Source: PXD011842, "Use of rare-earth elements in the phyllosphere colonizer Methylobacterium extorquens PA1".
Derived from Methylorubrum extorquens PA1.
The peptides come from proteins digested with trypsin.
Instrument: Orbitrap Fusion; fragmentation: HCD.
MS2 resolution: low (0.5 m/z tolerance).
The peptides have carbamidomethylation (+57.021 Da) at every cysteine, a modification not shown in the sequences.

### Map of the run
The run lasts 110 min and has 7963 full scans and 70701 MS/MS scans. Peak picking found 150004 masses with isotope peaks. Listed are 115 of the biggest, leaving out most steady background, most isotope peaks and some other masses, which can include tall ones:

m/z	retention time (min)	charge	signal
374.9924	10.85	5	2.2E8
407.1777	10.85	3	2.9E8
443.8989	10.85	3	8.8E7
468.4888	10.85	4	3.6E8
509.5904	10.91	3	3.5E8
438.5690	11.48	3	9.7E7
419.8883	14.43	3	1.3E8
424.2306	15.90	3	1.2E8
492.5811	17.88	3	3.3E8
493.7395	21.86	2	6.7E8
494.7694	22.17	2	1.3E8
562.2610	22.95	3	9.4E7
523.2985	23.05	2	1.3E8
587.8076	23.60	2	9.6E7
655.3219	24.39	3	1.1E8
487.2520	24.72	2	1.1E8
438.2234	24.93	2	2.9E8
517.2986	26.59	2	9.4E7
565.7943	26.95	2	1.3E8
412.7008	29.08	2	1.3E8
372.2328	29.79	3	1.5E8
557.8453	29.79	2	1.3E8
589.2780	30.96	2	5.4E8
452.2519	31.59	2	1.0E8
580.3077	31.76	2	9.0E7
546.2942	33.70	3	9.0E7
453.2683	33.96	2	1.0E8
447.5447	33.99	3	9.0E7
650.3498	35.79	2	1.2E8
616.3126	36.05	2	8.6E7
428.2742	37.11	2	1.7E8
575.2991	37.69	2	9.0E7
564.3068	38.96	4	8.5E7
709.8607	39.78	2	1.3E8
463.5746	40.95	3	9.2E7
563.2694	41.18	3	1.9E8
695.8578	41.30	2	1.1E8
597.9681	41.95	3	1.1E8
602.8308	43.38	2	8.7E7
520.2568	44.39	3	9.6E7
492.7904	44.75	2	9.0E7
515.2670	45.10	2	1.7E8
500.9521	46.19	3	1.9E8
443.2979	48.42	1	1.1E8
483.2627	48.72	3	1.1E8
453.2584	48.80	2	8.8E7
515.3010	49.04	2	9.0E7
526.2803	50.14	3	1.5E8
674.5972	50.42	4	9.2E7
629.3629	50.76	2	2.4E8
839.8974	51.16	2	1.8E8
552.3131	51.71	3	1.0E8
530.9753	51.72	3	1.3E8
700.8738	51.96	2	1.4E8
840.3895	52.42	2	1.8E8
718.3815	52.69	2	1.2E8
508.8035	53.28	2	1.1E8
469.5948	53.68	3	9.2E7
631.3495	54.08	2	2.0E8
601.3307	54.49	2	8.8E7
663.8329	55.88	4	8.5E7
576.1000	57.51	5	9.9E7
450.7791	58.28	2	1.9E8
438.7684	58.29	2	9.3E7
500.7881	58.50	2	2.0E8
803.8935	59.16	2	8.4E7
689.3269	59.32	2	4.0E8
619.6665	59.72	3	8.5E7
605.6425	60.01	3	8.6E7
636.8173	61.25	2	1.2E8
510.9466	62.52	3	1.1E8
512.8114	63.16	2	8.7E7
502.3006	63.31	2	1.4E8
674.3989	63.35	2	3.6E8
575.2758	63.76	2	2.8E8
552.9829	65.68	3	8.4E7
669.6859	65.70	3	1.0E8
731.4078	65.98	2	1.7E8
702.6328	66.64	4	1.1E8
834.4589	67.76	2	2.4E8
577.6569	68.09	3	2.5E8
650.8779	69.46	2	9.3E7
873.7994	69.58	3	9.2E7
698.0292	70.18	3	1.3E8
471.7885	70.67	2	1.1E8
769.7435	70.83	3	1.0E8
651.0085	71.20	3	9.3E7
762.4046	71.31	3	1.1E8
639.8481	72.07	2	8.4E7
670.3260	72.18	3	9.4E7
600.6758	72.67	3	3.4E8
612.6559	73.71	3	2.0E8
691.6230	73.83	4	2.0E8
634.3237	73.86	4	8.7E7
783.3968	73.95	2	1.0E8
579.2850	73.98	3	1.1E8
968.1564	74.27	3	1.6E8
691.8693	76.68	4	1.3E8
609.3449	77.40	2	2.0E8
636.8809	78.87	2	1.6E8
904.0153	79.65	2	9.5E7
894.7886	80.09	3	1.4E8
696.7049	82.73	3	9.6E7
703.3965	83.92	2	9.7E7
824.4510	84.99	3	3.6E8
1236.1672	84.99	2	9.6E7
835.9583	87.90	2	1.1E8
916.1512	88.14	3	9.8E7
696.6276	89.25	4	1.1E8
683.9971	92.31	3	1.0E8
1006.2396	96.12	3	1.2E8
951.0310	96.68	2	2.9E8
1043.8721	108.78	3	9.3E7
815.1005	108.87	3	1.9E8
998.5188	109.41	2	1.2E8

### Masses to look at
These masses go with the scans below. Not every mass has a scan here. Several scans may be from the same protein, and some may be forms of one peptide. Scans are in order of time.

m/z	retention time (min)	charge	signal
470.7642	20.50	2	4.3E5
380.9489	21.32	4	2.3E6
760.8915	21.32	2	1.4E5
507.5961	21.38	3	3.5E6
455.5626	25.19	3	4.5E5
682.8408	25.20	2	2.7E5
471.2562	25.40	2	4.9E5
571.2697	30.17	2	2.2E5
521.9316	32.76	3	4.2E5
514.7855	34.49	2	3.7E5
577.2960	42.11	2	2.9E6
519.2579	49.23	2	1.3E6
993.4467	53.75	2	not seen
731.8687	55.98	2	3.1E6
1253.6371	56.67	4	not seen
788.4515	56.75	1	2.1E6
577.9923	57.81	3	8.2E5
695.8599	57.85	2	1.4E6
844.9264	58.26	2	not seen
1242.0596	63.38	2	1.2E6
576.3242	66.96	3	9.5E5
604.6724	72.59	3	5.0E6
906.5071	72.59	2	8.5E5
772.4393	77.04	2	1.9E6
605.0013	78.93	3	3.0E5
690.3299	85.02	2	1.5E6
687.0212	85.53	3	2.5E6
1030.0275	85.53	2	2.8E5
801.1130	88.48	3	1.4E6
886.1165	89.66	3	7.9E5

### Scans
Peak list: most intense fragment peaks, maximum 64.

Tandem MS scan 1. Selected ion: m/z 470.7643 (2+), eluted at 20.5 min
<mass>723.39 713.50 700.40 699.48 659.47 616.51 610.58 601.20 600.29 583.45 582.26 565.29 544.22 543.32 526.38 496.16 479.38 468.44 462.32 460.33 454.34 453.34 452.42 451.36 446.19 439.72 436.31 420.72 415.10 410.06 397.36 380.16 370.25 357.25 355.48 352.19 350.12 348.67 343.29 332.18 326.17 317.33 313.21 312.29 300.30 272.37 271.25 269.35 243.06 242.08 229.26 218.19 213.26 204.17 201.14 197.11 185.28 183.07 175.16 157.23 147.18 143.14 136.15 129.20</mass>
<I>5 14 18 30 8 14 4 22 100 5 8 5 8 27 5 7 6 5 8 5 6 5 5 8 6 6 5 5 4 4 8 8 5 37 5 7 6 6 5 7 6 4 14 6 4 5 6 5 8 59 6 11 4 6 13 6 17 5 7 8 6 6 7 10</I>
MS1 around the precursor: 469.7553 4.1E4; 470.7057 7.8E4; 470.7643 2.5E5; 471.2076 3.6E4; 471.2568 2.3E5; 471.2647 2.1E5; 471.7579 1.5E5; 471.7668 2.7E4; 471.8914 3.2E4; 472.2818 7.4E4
Call: AGLVGPNGAGK (prob. 99%)
From: Probable ATP-binding protein YbiT (BK022_03250, A0A1S1PCQ2, Methylorubrum extorquens)
Annotation:
- 129.20: b2 or y1-H2O
- 147.18: y1
- 204.17: y2
- 242.08: b3
- 313.21: a4
- 332.18: y4
- 380.16: b5-H2O
- 446.19: y5
- 543.32: y6
- 544.22: y6 M+1
- 600.29: y7
- 601.20: y7 M+1
- 699.48: y8
- 700.40: y8 M+1

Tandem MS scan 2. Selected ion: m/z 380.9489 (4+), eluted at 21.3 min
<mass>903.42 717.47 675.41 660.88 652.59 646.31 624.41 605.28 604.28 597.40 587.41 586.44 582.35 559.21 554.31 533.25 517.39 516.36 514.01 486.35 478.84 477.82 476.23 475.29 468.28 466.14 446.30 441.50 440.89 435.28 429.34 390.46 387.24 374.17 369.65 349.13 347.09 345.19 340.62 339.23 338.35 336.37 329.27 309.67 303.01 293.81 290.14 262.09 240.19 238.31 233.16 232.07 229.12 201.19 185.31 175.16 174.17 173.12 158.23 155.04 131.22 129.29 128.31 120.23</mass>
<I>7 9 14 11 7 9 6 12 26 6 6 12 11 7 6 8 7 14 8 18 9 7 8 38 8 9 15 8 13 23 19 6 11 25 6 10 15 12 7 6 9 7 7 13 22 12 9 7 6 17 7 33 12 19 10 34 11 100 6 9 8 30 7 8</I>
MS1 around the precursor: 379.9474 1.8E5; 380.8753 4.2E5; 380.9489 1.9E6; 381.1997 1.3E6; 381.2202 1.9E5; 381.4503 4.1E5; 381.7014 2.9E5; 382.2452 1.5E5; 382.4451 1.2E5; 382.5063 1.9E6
Call: SLCEKDLAETAKR (prob. 99%)
From: Phosphoglycerate kinase (pgk, A9W5A7, Methylorubrum extorquens)
Annotation:
- 173.12: a2
- 175.16: y1
- 201.19: b2
- 238.31: y4++
- 303.01: y2 or y5++
- 309.67: b5++
- 338.35: y6++
- 374.17: y3
- 475.29: y4
- 476.23: y4 M+1
- 478.84: y12+++
- 516.36: y9++
- 604.28: y5
- 605.28: y5 M+1
- 660.88: y11++
- 675.41: y6
- 717.47: y12++
- 903.42: y8

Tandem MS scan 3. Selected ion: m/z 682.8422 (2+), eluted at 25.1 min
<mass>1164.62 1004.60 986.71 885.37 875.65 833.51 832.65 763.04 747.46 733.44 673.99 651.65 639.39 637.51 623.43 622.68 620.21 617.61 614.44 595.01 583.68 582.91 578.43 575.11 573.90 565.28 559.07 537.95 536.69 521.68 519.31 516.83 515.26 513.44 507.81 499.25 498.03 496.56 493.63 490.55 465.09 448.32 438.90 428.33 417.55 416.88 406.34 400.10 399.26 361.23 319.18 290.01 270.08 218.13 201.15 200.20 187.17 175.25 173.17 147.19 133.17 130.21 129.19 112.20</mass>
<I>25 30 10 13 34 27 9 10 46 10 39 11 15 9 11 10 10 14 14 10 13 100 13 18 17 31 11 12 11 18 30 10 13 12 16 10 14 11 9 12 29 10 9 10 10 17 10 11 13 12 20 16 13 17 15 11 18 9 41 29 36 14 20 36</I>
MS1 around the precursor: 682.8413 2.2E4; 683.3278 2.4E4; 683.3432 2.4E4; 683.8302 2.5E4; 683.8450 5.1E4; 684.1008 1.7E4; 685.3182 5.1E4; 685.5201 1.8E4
Against scan 2, this peptide measures about 156.10 Da lighter. The peaks in common include scan 2's b2. Shifted by that mass: scan 2's y3 to 218.13 (y2 here), y4 to 319.18 (y3 here), y5 to 448.32 (y4 here), y6 to 519.31 (y5 here), y8 to 747.46 (y7 here).
Call: SLCEKDLAETAK (prob. 99%)
From: Phosphoglycerate kinase (pgk, A9W5A7, Methylorubrum extorquens)
Annotation:
- 129.19: y1-H2O
- 147.19: y1
- 173.17: a2
- 200.20: y2-H2O
- 201.15: b2
- 218.13: y2
- 319.18: y3
- 361.23: b3
- 448.32: y4
- 519.31: y5
- 582.91: y10++
- 614.44: y6-H2O
- 639.39: y11++
- 673.99: parent-H2O++
- 733.44: b6
- 747.46: y7
- 875.65: y8
- 1004.60: y9
- 1164.62: y10

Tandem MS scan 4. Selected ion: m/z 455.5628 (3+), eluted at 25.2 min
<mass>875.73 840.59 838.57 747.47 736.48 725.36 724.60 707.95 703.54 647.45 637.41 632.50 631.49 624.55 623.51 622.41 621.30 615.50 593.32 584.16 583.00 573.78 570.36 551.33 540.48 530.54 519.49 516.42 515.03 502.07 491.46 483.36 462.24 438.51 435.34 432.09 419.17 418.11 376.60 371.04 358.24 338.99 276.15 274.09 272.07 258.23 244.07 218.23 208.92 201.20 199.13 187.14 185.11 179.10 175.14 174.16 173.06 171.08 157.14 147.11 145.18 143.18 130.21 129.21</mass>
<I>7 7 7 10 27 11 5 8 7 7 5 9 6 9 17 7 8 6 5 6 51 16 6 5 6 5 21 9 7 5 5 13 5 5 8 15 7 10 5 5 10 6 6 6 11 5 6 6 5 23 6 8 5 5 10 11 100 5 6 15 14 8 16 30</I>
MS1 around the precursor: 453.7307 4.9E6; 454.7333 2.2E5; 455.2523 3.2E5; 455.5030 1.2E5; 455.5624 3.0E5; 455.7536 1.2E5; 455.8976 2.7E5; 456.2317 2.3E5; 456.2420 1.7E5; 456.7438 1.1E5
Same neutral mass as scan 3, in a different charge state and at about the same time. Recurring here: that scan's b2, y1, y2, y5, y7 and y10++.
Call: SLCEKDLAETAK (prob. 99%)
From: Phosphoglycerate kinase (pgk, A9W5A7, Methylorubrum extorquens)
Annotation:
- 129.21: y1-H2O
- 147.11: y1
- 173.06: a2
- 201.20: b2
- 218.23: y2
- 358.24: b6-H2O++
- 438.51: y8++
- 519.49: y5
- 583.00: y10++
- 632.50: y6
- 747.47: y7

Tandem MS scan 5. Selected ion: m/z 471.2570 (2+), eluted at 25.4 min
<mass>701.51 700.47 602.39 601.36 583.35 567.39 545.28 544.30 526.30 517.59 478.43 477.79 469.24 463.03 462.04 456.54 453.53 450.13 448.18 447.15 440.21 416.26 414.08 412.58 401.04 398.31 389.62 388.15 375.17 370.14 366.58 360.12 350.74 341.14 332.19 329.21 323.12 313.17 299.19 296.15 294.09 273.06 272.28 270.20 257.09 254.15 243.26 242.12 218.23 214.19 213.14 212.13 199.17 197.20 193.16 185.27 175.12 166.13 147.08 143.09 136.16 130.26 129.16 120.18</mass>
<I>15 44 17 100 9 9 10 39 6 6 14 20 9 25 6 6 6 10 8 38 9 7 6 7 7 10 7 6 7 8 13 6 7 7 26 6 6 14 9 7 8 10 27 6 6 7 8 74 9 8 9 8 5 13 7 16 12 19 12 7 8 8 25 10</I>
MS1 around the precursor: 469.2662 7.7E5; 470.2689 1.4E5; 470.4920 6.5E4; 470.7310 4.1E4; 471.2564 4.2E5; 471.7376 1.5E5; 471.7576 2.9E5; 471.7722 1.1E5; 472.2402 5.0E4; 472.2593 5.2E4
Against scan 1, the neutral mass is about 0.99 Da heavier. Shared peaks include that scan's b3, y1 and y4.
Call: AGLVGPN(+0.98)GAGK (prob. 98%)
From: Probable ATP-binding protein YbiT (BK022_03250, A0A1S1PCQ2, Methylorubrum extorquens)
Annotation:
- 129.16: b2 or y1-H2O
- 147.08: y1
- 242.12: b3
- 313.17: a4
- 332.19: y4
- 341.14: b4
- 350.74: y8++
- 398.31: b5
- 447.15: y5
- 448.18: y5 M+1
- 526.30: y6-H2O
- 544.30: y6
- 545.28: y6 M+1
- 583.35: y7-H2O
- 601.36: y7
- 602.39: y7 M+1
- 700.47: y8
- 701.51: y8 M+1

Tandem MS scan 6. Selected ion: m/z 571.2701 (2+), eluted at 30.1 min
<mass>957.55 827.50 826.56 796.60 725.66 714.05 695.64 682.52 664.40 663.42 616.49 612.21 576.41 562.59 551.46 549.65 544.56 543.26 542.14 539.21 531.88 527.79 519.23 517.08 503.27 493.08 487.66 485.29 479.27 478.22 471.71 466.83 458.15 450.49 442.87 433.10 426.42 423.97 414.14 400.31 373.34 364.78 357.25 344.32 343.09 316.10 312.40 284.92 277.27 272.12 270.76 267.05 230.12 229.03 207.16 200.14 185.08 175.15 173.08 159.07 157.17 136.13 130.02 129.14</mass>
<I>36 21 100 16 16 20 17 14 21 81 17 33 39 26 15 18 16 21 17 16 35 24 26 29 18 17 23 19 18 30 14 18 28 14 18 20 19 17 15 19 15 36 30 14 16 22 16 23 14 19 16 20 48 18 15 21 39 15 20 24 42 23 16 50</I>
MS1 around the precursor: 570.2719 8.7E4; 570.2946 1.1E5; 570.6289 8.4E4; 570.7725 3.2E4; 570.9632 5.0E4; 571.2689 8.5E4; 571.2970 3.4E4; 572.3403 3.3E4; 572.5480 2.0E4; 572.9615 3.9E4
Call: SPMYSGGISSR (prob. 99%)
From: tRNA uridine 5-carboxymethylaminomethyl modification enzyme MnmG (mnmG, A0AAX3WLA8, Methylorubrum extorquens)
Annotation:
- 136.13: Y immonium
- 157.17: a2
- 175.15: y1
- 185.08: b2
- 316.10: b3
- 519.23: y5
- 527.79: y10++
- 562.59: parent-H2O++
- 576.41: y6
- 663.42: y7
- 664.40: y7 M+1
- 826.56: y8
- 827.50: y8 M+1
- 957.55: y9

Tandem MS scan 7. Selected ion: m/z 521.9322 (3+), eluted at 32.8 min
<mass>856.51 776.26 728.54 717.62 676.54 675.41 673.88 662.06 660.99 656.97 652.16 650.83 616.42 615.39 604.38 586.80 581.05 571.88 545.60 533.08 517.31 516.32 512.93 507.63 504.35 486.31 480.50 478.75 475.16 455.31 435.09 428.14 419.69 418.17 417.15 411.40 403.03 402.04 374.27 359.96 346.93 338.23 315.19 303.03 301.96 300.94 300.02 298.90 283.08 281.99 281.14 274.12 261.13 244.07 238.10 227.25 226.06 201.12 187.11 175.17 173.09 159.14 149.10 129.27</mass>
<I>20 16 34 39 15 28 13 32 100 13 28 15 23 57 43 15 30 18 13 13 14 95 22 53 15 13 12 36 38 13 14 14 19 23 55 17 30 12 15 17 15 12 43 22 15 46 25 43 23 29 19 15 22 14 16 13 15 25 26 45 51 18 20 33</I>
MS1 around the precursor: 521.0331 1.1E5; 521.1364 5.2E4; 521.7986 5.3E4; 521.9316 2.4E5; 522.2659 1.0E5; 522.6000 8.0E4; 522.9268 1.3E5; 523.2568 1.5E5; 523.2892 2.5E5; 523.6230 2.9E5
Relative to scan 2, this peptide measures about 43.01 Da heavier. The peaks in common include scan 2's y3, y4, y5, y6, y6++, y11++, y12++ and y12+++. Moved by the same mass: scan 2's b2 to 244.07.
Call: (+43.01)-SLCEKDLAETAKR (prob. 80%)
From: Phosphoglycerate kinase (pgk, A9W5A7, Methylorubrum extorquens), if the peptide is right
Annotation:
- 175.17: y1
- 226.06: b2-H2O or y6+++
- 244.07: b2
- 338.23: y6++
- 374.27: y3
- 475.16: y4
- 478.75: y12+++
- 545.60: b9++
- 581.05: y10++
- 586.80: b10-H2O++
- 604.38: y5
- 660.99: y11++
- 675.41: y6
- 676.54: y6 M+1
- 717.62: y12++
- 776.26: b6

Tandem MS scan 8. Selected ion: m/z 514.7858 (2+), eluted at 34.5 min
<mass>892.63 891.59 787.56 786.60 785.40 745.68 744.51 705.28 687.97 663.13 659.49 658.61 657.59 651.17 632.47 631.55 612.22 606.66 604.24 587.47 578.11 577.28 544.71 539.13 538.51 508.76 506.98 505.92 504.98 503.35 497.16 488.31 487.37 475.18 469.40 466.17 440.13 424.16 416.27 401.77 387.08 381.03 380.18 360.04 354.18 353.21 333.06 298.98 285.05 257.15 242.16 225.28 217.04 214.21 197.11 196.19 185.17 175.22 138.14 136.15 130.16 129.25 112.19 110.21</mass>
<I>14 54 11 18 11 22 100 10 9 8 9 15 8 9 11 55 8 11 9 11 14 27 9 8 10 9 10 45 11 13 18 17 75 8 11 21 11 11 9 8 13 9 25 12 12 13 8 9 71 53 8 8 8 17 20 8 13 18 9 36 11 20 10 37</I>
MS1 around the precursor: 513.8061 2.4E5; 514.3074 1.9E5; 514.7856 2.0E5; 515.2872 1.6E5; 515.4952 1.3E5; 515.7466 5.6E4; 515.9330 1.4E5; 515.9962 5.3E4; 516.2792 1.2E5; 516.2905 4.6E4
Call: HFLAALSNR (prob. 98%)
From: Probable ATP-binding protein YbiT (BK022_03250, A0A1S1PCQ2, Methylorubrum extorquens)
Annotation:
- 175.22: y1
- 257.15: a2
- 285.05: b2
- 380.18: b3-H2O
- 381.03: b3-H2O M+1
- 469.40: b4
- 505.92: parent-H2O++
- 631.55: y6
- 632.47: y6 M+1
- 744.51: y7
- 745.68: y7 M+1
- 891.59: y8
- 892.63: y8 M+1

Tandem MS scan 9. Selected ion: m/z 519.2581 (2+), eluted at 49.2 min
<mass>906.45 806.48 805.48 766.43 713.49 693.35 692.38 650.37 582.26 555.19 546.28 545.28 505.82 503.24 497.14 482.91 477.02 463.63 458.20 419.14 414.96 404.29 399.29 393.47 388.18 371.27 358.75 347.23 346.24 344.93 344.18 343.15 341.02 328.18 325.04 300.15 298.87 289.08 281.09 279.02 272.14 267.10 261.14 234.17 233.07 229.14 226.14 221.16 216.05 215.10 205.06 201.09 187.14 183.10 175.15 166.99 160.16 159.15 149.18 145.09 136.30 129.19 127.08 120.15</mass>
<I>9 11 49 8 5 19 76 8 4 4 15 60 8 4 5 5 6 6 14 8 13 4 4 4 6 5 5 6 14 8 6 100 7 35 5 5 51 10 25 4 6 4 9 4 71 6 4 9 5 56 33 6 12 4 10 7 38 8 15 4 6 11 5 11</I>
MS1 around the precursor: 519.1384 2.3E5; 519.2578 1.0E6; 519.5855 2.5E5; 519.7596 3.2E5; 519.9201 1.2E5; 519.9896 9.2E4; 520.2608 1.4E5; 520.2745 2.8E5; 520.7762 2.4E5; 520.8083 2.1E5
Call: MTIFSDPAR (prob. 99%)
From: Orotate phosphoribosyltransferase (pyrE, A9VYY9, Methylorubrum extorquens)
Annotation:
- 120.15: F immonium
- 175.15: y1
- 205.06: a2
- 215.10: b2-H2O
- 229.14: y2-NH3
- 233.07: b2
- 328.18: b3-H2O
- 343.15: y3
- 346.24: b3
- 458.20: y4
- 545.28: y5
- 546.28: y5 M+1
- 692.38: y6
- 693.35: y6 M+1
- 805.48: y7
- 806.48: y7 M+1
- 906.45: y8

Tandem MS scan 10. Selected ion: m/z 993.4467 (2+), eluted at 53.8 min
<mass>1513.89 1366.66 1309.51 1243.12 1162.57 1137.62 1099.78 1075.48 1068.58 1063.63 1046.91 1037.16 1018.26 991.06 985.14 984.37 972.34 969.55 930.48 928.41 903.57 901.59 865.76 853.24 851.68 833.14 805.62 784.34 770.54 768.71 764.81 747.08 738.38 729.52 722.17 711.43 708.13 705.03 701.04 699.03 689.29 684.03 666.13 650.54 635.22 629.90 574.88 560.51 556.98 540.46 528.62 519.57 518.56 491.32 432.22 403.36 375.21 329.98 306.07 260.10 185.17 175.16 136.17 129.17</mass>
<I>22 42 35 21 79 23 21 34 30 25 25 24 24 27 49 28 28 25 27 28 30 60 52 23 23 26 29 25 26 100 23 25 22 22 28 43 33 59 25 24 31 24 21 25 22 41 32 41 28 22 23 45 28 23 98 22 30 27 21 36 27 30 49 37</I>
Call: ALAGCFGFSGDDVEKPCR (prob. 99%)
From: Probable ATP-binding protein YbiT (BK022_03250, A0A1S1PCQ2, Methylorubrum extorquens)
Annotation:
- 175.16: y1
- 185.17: b2
- 432.22: y3
- 560.51: y4
- 684.03: y12++
- 689.29: y5
- 865.76: y15++
- 901.59: y16++
- 903.57: y7
- 984.37: parent-H2O++
- 1075.48: y9
- 1162.57: y10
- 1309.51: y11
- 1366.66: y12

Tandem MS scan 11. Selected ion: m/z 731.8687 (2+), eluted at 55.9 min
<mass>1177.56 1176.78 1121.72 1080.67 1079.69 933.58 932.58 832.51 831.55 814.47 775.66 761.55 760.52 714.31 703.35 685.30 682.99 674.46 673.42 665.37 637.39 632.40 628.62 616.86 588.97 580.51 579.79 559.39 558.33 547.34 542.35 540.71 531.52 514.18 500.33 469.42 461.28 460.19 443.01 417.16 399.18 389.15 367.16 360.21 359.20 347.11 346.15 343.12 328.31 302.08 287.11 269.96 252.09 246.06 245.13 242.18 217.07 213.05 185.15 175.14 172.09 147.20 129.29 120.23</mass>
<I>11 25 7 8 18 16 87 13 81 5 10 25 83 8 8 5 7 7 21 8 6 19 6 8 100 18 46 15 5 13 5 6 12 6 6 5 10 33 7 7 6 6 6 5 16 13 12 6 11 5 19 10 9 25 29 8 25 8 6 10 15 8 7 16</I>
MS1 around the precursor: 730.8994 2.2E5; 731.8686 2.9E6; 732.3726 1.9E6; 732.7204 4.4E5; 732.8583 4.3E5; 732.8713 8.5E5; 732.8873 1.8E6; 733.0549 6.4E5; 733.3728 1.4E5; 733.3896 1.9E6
Call: GNDPFTASNVTLAR (prob. 99%)
From: Porin (BK022_07900, A0A1S1PAV4, Methylorubrum extorquens)
Annotation:
- 120.23: F immonium
- 172.09: b2
- 175.14: y1
- 269.96: b3-NH3
- 287.11: b3
- 359.20: y3
- 360.21: y3 M+1
- 367.16: b4-NH3
- 460.19: y4
- 461.28: y4 M+1
- 514.18: b5-NH3
- 531.52: y10-H2O++ or b5
- 542.35: y5-NH3
- 559.39: y5
- 579.79: y11-H2O++
- 588.97: y11++
- 632.40: b6
- 673.42: y6
- 674.46: y6 M+1
- 685.30: b7-H2O
- 703.35: b7
- 760.52: y7
- 761.55: y7 M+1
- 814.47: y8-NH3
- 831.55: y8
- 832.51: y8 M+1
- 932.58: y9
- 933.58: y9 M+1
- 1079.69: y10
- 1080.67: y10 M+1
- 1176.78: y11

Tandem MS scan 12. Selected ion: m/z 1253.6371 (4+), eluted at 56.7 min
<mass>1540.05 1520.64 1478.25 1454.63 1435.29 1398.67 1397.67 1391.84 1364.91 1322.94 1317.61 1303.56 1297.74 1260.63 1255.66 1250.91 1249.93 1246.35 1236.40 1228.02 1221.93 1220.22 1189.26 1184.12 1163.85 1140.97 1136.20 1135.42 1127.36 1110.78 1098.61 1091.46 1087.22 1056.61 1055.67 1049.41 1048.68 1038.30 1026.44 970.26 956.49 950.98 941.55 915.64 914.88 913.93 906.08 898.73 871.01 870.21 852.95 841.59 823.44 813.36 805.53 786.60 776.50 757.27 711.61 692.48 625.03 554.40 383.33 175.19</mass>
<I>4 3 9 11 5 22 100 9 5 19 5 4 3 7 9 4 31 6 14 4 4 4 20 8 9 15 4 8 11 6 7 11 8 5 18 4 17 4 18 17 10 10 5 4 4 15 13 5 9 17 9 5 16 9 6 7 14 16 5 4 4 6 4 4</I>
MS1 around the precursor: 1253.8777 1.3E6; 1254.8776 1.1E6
Call: not identified

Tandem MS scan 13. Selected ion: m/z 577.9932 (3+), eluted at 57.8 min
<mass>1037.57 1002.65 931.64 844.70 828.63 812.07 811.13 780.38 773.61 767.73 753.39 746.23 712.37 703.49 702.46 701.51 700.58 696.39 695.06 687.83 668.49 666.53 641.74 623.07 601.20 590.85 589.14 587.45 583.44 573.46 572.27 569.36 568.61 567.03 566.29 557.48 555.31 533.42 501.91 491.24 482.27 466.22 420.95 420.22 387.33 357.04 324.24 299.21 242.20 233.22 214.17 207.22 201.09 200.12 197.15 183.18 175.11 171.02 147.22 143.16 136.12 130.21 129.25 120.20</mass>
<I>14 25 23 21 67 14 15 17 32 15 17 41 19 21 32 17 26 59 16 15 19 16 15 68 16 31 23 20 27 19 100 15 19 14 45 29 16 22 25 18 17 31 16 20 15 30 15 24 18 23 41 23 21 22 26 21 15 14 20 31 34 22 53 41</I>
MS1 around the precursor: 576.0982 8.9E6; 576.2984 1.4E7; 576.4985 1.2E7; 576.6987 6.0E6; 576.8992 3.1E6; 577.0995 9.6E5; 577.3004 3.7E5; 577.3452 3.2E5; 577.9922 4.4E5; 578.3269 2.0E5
Call: QIVFIEASAALQKGEK (prob. 99%)
From: Probable ATP-binding protein YbiT (BK022_03250, A0A1S1PCQ2, Methylorubrum extorquens)
Annotation:
- 120.20: F immonium
- 129.25: y1-H2O
- 147.22: y1
- 214.17: a2
- 242.20: b2
- 324.24: b3-NH3
- 387.33: y7++
- 466.22: y9++
- 501.91: y10++
- 566.29: y11++
- 583.44: b5-H2O
- 623.07: y12++
- 696.39: y13++
- 700.58: b13++
- 702.46: y6
- 712.37: b6-H2O
- 746.23: y14++
- 773.61: y7
- 844.70: y8
- 931.64: y9
- 1002.65: y10

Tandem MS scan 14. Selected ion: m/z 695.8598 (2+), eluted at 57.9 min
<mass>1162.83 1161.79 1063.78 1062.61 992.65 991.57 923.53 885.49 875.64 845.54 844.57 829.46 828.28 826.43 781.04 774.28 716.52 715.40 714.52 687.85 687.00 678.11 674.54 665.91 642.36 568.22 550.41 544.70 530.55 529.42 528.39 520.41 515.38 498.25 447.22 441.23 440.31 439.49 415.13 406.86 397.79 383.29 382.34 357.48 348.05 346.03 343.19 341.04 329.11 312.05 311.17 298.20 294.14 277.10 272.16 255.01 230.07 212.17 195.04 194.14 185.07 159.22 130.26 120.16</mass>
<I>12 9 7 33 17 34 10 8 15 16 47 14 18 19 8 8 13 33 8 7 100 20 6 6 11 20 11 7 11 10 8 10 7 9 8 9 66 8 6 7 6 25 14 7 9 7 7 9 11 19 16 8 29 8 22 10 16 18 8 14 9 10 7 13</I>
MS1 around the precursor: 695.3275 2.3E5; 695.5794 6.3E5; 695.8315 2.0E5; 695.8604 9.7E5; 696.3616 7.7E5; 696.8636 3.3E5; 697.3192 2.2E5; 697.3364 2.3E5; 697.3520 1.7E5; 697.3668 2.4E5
Call: QTVAFEFQPAPR (prob. 99%)
From: Probable ATP-binding protein YbiT (BK022_03250, A0A1S1PCQ2, Methylorubrum extorquens)
Annotation:
- 120.16: F immonium
- 212.17: b2-H2O
- 230.07: b2
- 272.16: y2
- 311.17: b3-H2O
- 329.11: b3
- 343.19: y3
- 382.34: b4-H2O
- 383.29: b4-NH3
- 440.31: y4
- 441.23: y4 M+1
- 529.42: b5-H2O
- 550.41: y5-H2O
- 568.22: y5
- 687.00: parent-H2O++
- 715.40: y6
- 716.52: y6 M+1
- 826.43: y7-H2O
- 844.57: y7
- 845.54: y7 M+1
- 923.53: a8
- 991.57: y8
- 992.65: y8 M+1
- 1062.61: y9
- 1063.78: y9 M+1

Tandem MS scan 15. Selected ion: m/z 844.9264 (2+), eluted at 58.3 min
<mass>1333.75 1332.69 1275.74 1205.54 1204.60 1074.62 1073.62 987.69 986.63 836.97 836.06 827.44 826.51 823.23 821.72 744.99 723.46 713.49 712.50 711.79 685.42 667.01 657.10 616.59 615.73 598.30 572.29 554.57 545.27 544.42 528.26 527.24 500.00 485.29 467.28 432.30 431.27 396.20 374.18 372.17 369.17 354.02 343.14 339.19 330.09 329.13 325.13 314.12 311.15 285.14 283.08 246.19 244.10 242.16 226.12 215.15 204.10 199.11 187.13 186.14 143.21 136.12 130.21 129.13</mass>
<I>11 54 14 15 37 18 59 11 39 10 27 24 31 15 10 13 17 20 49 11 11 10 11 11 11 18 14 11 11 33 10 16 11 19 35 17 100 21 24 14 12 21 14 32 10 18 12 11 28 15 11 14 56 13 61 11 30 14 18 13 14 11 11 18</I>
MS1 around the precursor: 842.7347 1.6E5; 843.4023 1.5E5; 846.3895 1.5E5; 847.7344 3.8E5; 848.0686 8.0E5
Call: AATIGAMSCNPAIGGLGK (prob. 99%)
From: tRNA uridine 5-carboxymethylaminomethyl modification enzyme MnmG (mnmG, A0AAX3WLA8, Methylorubrum extorquens)
Annotation:
- 129.13: y1-H2O
- 143.21: b2
- 186.14: y2-H2O
- 187.13: y2-NH3
- 204.10: y2
- 226.12: b3-H2O
- 244.10: b3
- 329.13: a4
- 339.19: b4-H2O
- 374.18: y4
- 396.20: b5-H2O
- 431.27: y5
- 432.30: y5 M+1
- 467.28: b6-H2O
- 485.29: b6
- 544.42: y6
- 545.27: y6 M+1
- 598.30: b7-H2O or y7-NH3
- 667.01: y14++
- 685.42: b8-H2O
- 712.50: y8
- 713.49: y8 M+1
- 723.46: y15++
- 826.51: y9
- 836.06: parent-H2O++
- 986.63: y10
- 987.69: y10 M+1
- 1073.62: y11
- 1204.60: y12
- 1205.54: y12 M+1
- 1275.74: y13
- 1332.69: y14
- 1333.75: y14 M+1

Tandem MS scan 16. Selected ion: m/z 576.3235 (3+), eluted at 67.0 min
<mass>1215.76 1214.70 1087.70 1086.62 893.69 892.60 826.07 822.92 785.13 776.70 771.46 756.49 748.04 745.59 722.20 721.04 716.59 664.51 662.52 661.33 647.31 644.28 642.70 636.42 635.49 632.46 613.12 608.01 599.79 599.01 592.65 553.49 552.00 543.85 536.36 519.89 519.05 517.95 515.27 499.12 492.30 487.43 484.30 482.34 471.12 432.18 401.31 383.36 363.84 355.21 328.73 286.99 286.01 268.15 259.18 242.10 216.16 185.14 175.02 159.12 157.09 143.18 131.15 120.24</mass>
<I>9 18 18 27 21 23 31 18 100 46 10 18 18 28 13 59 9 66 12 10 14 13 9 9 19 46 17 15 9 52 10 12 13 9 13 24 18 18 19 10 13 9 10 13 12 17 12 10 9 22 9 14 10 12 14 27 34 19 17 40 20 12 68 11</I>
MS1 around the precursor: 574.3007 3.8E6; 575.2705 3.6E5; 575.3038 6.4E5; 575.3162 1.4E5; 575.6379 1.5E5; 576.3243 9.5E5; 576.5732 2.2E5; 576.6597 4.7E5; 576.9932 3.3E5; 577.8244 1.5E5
Call: SAGALLQGHFILSSGLR (prob. 99%)
From: Orotate phosphoribosyltransferase (pyrE, A9VYY9, Methylorubrum extorquens)
Annotation:
- 120.24: F immonium
- 131.15: a2
- 159.12: b2
- 216.16: b3
- 259.18: a4
- 432.18: y4
- 515.27: y9++
- 543.85: y10++
- 599.01: y11-H2O++
- 608.01: y11++
- 632.46: y6
- 664.51: y12++
- 721.04: y13++
- 745.59: y7
- 756.49: y14++
- 776.70: b16++ or y15-NH3++
- 785.13: y15++
- 892.60: y8
- 1086.62: y10
- 1087.70: y10 M+1
- 1214.70: y11
- 1215.76: y11 M+1

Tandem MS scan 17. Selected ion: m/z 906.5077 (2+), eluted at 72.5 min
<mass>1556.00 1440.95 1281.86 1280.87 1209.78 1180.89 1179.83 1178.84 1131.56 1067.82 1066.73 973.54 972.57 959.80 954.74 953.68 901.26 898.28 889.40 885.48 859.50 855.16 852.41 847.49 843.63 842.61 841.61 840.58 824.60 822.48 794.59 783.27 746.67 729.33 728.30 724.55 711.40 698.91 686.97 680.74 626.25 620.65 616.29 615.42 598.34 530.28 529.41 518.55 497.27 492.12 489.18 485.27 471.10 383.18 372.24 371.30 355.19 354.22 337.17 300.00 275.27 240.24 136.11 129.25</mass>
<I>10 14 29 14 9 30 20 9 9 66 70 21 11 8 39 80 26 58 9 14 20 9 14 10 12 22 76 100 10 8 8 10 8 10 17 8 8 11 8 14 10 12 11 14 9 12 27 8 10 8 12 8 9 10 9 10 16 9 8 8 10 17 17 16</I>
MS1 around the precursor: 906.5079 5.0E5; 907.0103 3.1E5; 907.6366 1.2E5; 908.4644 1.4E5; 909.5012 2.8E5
Call: EKNCTIILPVDALVAR (prob. 99%)
From: Phosphoglycerate kinase (pgk, A9W5A7, Methylorubrum extorquens)
Annotation:
- 240.24: b2-H2O
- 354.22: b3-H2O
- 355.19: b3-NH3
- 372.24: b3
- 529.41: y5
- 530.28: y5 M+1
- 615.42: b5-H2O
- 822.48: y8-H2O
- 840.58: y8
- 859.50: b7
- 953.68: y9
- 954.74: y9 M+1
- 972.57: b8
- 1066.73: y10
- 1179.83: y11
- 1280.87: y12
- 1440.95: y13

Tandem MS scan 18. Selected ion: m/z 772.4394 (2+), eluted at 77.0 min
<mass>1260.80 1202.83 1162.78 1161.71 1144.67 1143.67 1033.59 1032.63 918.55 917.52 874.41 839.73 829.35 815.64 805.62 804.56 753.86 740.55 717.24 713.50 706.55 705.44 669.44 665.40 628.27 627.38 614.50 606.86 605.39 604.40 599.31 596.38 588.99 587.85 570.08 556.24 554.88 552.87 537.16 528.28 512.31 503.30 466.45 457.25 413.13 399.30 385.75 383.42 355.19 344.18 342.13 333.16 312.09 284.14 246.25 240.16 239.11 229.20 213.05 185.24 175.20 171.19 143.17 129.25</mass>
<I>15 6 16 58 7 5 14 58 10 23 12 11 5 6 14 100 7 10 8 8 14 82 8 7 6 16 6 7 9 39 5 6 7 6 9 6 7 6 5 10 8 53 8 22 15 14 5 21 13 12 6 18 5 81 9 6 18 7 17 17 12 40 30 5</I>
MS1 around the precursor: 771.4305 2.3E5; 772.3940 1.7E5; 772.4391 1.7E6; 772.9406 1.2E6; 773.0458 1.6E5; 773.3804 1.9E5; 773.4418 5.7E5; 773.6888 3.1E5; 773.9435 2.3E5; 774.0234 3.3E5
Call: AVIVEDIVTTGLSAR (prob. 99%)
From: Orotate phosphoribosyltransferase (pyrE, A9VYY9, Methylorubrum extorquens)
Annotation:
- 143.17: a2
- 171.19: b2
- 175.20: y1
- 229.20: y2-NH3
- 246.25: y2
- 284.14: b3
- 333.16: y3
- 383.42: b4
- 503.30: y5
- 512.31: b5
- 599.31: a6
- 604.40: y6
- 605.39: y6 M+1
- 627.38: b6
- 628.27: b6 M+1
- 705.44: y7
- 706.55: y7 M+1
- 740.55: b7
- 804.56: y8
- 805.62: y8 M+1
- 917.52: y9
- 918.55: y9 M+1
- 1032.63: y10
- 1033.59: y10 M+1
- 1143.67: y11-H2O
- 1144.67: y11-NH3
- 1161.71: y11
- 1162.78: y11 M+1
- 1260.80: y12

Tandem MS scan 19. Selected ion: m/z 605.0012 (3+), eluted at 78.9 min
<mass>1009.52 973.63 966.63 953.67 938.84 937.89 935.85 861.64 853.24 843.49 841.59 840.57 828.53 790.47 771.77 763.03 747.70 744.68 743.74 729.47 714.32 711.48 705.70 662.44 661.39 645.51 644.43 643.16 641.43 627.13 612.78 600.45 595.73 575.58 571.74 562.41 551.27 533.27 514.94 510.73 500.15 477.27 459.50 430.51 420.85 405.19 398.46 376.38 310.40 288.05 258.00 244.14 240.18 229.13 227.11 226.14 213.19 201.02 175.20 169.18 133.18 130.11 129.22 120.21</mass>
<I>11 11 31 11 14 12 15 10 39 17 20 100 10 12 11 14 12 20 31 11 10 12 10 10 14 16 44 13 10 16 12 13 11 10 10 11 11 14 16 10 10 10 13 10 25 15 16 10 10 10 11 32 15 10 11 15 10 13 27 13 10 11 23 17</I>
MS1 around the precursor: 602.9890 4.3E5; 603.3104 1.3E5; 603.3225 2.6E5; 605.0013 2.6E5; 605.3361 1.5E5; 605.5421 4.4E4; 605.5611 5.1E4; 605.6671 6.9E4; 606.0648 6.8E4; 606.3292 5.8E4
Call: EKN(+0.98)CTIILPVDALVAR (prob. 98%)
From: Phosphoglycerate kinase (pgk, A9W5A7, Methylorubrum extorquens)
Annotation:
- 175.20: y1
- 240.18: b2-H2O
- 420.85: y8++
- 477.27: y9++
- 533.27: b4
- 643.16: b11++
- 644.43: y6
- 645.51: y6 M+1
- 743.74: y7
- 840.57: y8
- 841.59: y8 M+1
- 843.49: b7-NH3
- 953.67: y9
- 973.63: b8

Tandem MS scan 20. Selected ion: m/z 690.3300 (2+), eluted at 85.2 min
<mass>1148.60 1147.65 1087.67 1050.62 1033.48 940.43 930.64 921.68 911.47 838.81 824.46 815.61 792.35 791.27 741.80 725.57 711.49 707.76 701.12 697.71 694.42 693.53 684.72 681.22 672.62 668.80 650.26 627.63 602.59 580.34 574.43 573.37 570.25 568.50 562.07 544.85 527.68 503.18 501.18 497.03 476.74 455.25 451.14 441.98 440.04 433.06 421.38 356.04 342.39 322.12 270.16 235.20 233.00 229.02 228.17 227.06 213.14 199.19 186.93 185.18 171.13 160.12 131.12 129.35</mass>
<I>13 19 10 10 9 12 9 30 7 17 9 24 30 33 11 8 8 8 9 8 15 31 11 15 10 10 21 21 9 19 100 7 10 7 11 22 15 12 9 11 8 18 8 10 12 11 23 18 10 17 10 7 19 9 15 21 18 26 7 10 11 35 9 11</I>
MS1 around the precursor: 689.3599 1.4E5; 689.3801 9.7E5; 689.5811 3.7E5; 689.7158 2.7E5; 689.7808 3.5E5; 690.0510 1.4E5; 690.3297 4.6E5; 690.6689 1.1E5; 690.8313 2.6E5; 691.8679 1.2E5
Call: MTPEEVLEEFR (prob. 99%)
From: Orotate phosphoribosyltransferase (pyrE, A9VYY9, Methylorubrum extorquens)
Annotation:
- 233.00: b2
- 322.12: y2
- 451.14: y3
- 570.25: b5-H2O
- 574.43: y9++
- 580.34: y4
- 681.22: parent-H2O++
- 693.53: y5
- 694.42: y5 M+1
- 911.47: b8-H2O
- 921.68: y7
- 1033.48: y8-NH3
- 1050.62: y8
- 1147.65: y9
- 1148.60: y9 M+1

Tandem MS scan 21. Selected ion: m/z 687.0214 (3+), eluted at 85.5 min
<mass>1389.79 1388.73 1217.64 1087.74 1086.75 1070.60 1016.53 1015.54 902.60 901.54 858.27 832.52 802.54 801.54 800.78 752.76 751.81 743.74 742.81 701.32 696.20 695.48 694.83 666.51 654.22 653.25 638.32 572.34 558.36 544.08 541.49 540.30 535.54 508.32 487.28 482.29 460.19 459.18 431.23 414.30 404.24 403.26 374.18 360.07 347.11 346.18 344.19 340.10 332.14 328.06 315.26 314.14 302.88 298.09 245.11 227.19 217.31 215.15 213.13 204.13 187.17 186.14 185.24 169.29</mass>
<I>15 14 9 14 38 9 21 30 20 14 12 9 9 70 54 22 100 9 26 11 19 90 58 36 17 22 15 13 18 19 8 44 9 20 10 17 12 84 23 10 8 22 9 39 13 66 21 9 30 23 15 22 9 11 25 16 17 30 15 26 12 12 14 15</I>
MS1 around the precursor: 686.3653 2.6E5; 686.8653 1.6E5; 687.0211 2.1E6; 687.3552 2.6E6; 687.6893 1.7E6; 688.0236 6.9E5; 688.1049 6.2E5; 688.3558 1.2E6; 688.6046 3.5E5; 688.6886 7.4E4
Call: VDMLVIGGGMANTFLHAQGK (prob. 99%)
From: Phosphoglycerate kinase (pgk, A9W5A7, Methylorubrum extorquens)
Annotation:
- 187.17: a2 or y2-NH3
- 204.13: y2
- 215.15: b2
- 314.14: y3-H2O
- 328.06: b3-H2O
- 332.14: y3
- 346.18: b3
- 403.26: y4
- 404.24: y4 M+1
- 431.23: a4
- 459.18: b4
- 460.19: b4 M+1
- 487.28: b10++
- 508.32: y9++
- 540.30: y5
- 541.49: y5 M+1
- 544.08: y10++
- 558.36: b5
- 666.51: y13++
- 694.83: y14++
- 800.78: y16++
- 901.54: y8
- 1015.54: y9
- 1016.53: y9 M+1
- 1086.75: y10
- 1087.74: y10 M+1
- 1217.64: y11
- 1388.73: y14
- 1389.79: y14 M+1

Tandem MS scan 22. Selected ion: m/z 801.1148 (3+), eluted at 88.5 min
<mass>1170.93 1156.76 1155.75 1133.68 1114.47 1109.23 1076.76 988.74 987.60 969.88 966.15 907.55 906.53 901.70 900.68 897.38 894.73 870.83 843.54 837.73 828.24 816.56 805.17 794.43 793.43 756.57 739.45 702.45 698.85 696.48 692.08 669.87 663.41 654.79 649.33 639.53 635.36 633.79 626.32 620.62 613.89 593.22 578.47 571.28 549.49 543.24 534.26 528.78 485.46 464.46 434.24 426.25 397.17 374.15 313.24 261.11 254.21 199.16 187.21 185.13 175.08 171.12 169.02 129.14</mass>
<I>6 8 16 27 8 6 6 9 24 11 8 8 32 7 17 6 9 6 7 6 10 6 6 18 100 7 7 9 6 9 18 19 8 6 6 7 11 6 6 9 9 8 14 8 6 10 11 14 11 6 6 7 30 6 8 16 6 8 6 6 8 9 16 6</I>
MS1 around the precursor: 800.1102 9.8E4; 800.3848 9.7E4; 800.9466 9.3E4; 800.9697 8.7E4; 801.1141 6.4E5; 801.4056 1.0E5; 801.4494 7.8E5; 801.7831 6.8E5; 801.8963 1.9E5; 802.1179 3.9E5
Call: FGRIDIVVSPAIGGIIPGYETAR (prob. 99%)
From: Orotate phosphoribosyltransferase (pyrE, A9VYY9, Methylorubrum extorquens)
Annotation:
- 175.08: y1
- 187.21: b2-H2O
- 397.17: y7++
- 571.28: b5-H2O
- 578.47: b11++
- 635.36: b12++
- 663.41: b13++
- 692.08: b14++
- 696.48: y6
- 702.45: b6
- 739.45: b15-H2O++
- 793.43: y7
- 794.43: y7 M+1
- 805.17: b16++
- 900.68: b8
- 901.70: b8 M+1
- 906.53: y8
- 907.55: y8 M+1
- 987.60: b9
- 988.74: b9 M+1
- 1076.76: y10
- 1133.68: y11
- 1155.75: b11
- 1156.76: b11 M+1

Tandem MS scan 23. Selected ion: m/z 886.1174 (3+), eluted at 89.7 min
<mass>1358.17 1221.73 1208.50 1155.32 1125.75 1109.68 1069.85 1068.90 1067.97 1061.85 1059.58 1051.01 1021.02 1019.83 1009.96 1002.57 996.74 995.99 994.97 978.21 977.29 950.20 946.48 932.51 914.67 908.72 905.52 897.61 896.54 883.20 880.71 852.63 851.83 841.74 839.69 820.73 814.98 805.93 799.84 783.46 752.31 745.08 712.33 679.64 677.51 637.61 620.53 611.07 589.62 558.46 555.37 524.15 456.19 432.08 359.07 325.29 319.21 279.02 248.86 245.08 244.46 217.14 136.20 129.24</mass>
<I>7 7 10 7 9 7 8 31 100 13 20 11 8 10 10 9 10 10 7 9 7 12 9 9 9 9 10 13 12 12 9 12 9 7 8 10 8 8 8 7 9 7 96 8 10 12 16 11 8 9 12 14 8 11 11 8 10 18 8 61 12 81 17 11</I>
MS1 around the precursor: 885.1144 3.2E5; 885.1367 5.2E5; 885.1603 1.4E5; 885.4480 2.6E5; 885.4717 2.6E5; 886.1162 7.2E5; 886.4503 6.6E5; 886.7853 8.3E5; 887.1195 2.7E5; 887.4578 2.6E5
Call: MLYDPPNFLVLDEPTNHLDIATK (prob. 90%)
From: Probable ATP-binding protein YbiT (BK022_03250, A0A1S1PCQ2, Methylorubrum extorquens)
Annotation:
- 136.20: Y immonium
- 217.14: a2
- 245.08: b2
- 319.21: y3
- 432.08: y4
- 456.19: y8++
- 555.37: y10++
- 677.51: y12++
- 679.64: y18+++
- 712.33: y19+++
- 783.46: y14++
- 978.21: b8
- 1009.96: y18-H2O++
- 1067.97: y19++
- 1109.68: y10

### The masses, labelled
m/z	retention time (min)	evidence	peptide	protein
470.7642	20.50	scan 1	AGLVGPNGAGK	Probable ATP-binding protein YbiT (A0A1S1PCQ2)
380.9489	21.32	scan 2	SLCEKDLAETAKR	pgk
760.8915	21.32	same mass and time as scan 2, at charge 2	SLCEKDLAETAKR	pgk
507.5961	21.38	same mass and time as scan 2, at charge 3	SLCEKDLAETAKR	pgk
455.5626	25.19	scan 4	SLCEKDLAETAK	pgk
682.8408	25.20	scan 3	SLCEKDLAETAK	pgk
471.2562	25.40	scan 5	AGLVGPN(+0.98)GAGK	Probable ATP-binding protein YbiT (A0A1S1PCQ2)
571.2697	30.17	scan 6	SPMYSGGISSR	mnmG
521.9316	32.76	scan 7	(+43.01)-SLCEKDLAETAKR (uncertain)	pgk, if the peptide is right
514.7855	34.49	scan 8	HFLAALSNR	Probable ATP-binding protein YbiT (A0A1S1PCQ2)
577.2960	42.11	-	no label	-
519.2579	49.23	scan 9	MTIFSDPAR	pyrE
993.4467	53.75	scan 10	ALAGCFGFSGDDVEKPCR	Probable ATP-binding protein YbiT (A0A1S1PCQ2)
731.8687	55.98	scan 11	GNDPFTASNVTLAR	Porin (A0A1S1PAV4)
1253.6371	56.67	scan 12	no label	-
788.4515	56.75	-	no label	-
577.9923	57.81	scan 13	QIVFIEASAALQKGEK	Probable ATP-binding protein YbiT (A0A1S1PCQ2)
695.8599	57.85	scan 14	QTVAFEFQPAPR	Probable ATP-binding protein YbiT (A0A1S1PCQ2)
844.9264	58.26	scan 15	AATIGAMSCNPAIGGLGK	mnmG
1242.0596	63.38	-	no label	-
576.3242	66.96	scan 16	SAGALLQGHFILSSGLR	pyrE
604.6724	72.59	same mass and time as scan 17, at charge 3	EKNCTIILPVDALVAR	pgk
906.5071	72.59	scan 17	EKNCTIILPVDALVAR	pgk
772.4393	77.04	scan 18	AVIVEDIVTTGLSAR	pyrE
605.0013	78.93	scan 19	EKN(+0.98)CTIILPVDALVAR	pgk
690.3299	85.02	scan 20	MTPEEVLEEFR	pyrE
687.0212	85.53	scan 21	VDMLVIGGGMANTFLHAQGK	pgk
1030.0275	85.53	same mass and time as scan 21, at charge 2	VDMLVIGGGMANTFLHAQGK	pgk
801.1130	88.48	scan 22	FGRIDIVVSPAIGGIIPGYETAR	pyrE
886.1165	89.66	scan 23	MLYDPPNFLVLDEPTNHLDIATK	Probable ATP-binding protein YbiT (A0A1S1PCQ2)

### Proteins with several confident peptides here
- Scans 1, 5, 8, 10, 13, 14 and 23: 6 peptides of Probable ATP-binding protein YbiT (BK022_03250, A0A1S1PCQ2, Methylorubrum extorquens). These scans cover residues 14-40, 308-319, 424-441, 456-478 and 500-508 of its 540 residues.
- Scans 2, 3, 4, 17, 19 and 21: 4 peptides of Phosphoglycerate kinase (pgk, A9W5A7, Methylorubrum extorquens). These scans cover residues 214-233, 238-250 and 257-272 of its 400 residues. Scan 7 may belong here too.
- Scans 6 and 15: 2 peptides of tRNA uridine 5-carboxymethylaminomethyl modification enzyme MnmG (mnmG, A0AAX3WLA8, Methylorubrum extorquens). These scans cover residues 40-57 and 262-272 of its 624 residues.
- Scans 9, 16, 18, 20 and 22: 5 peptides of Orotate phosphoribosyltransferase (pyrE, A9VYY9, Methylorubrum extorquens). These scans cover residues 1-28, 36-44, 60-82 and 113-127 of its 196 residues.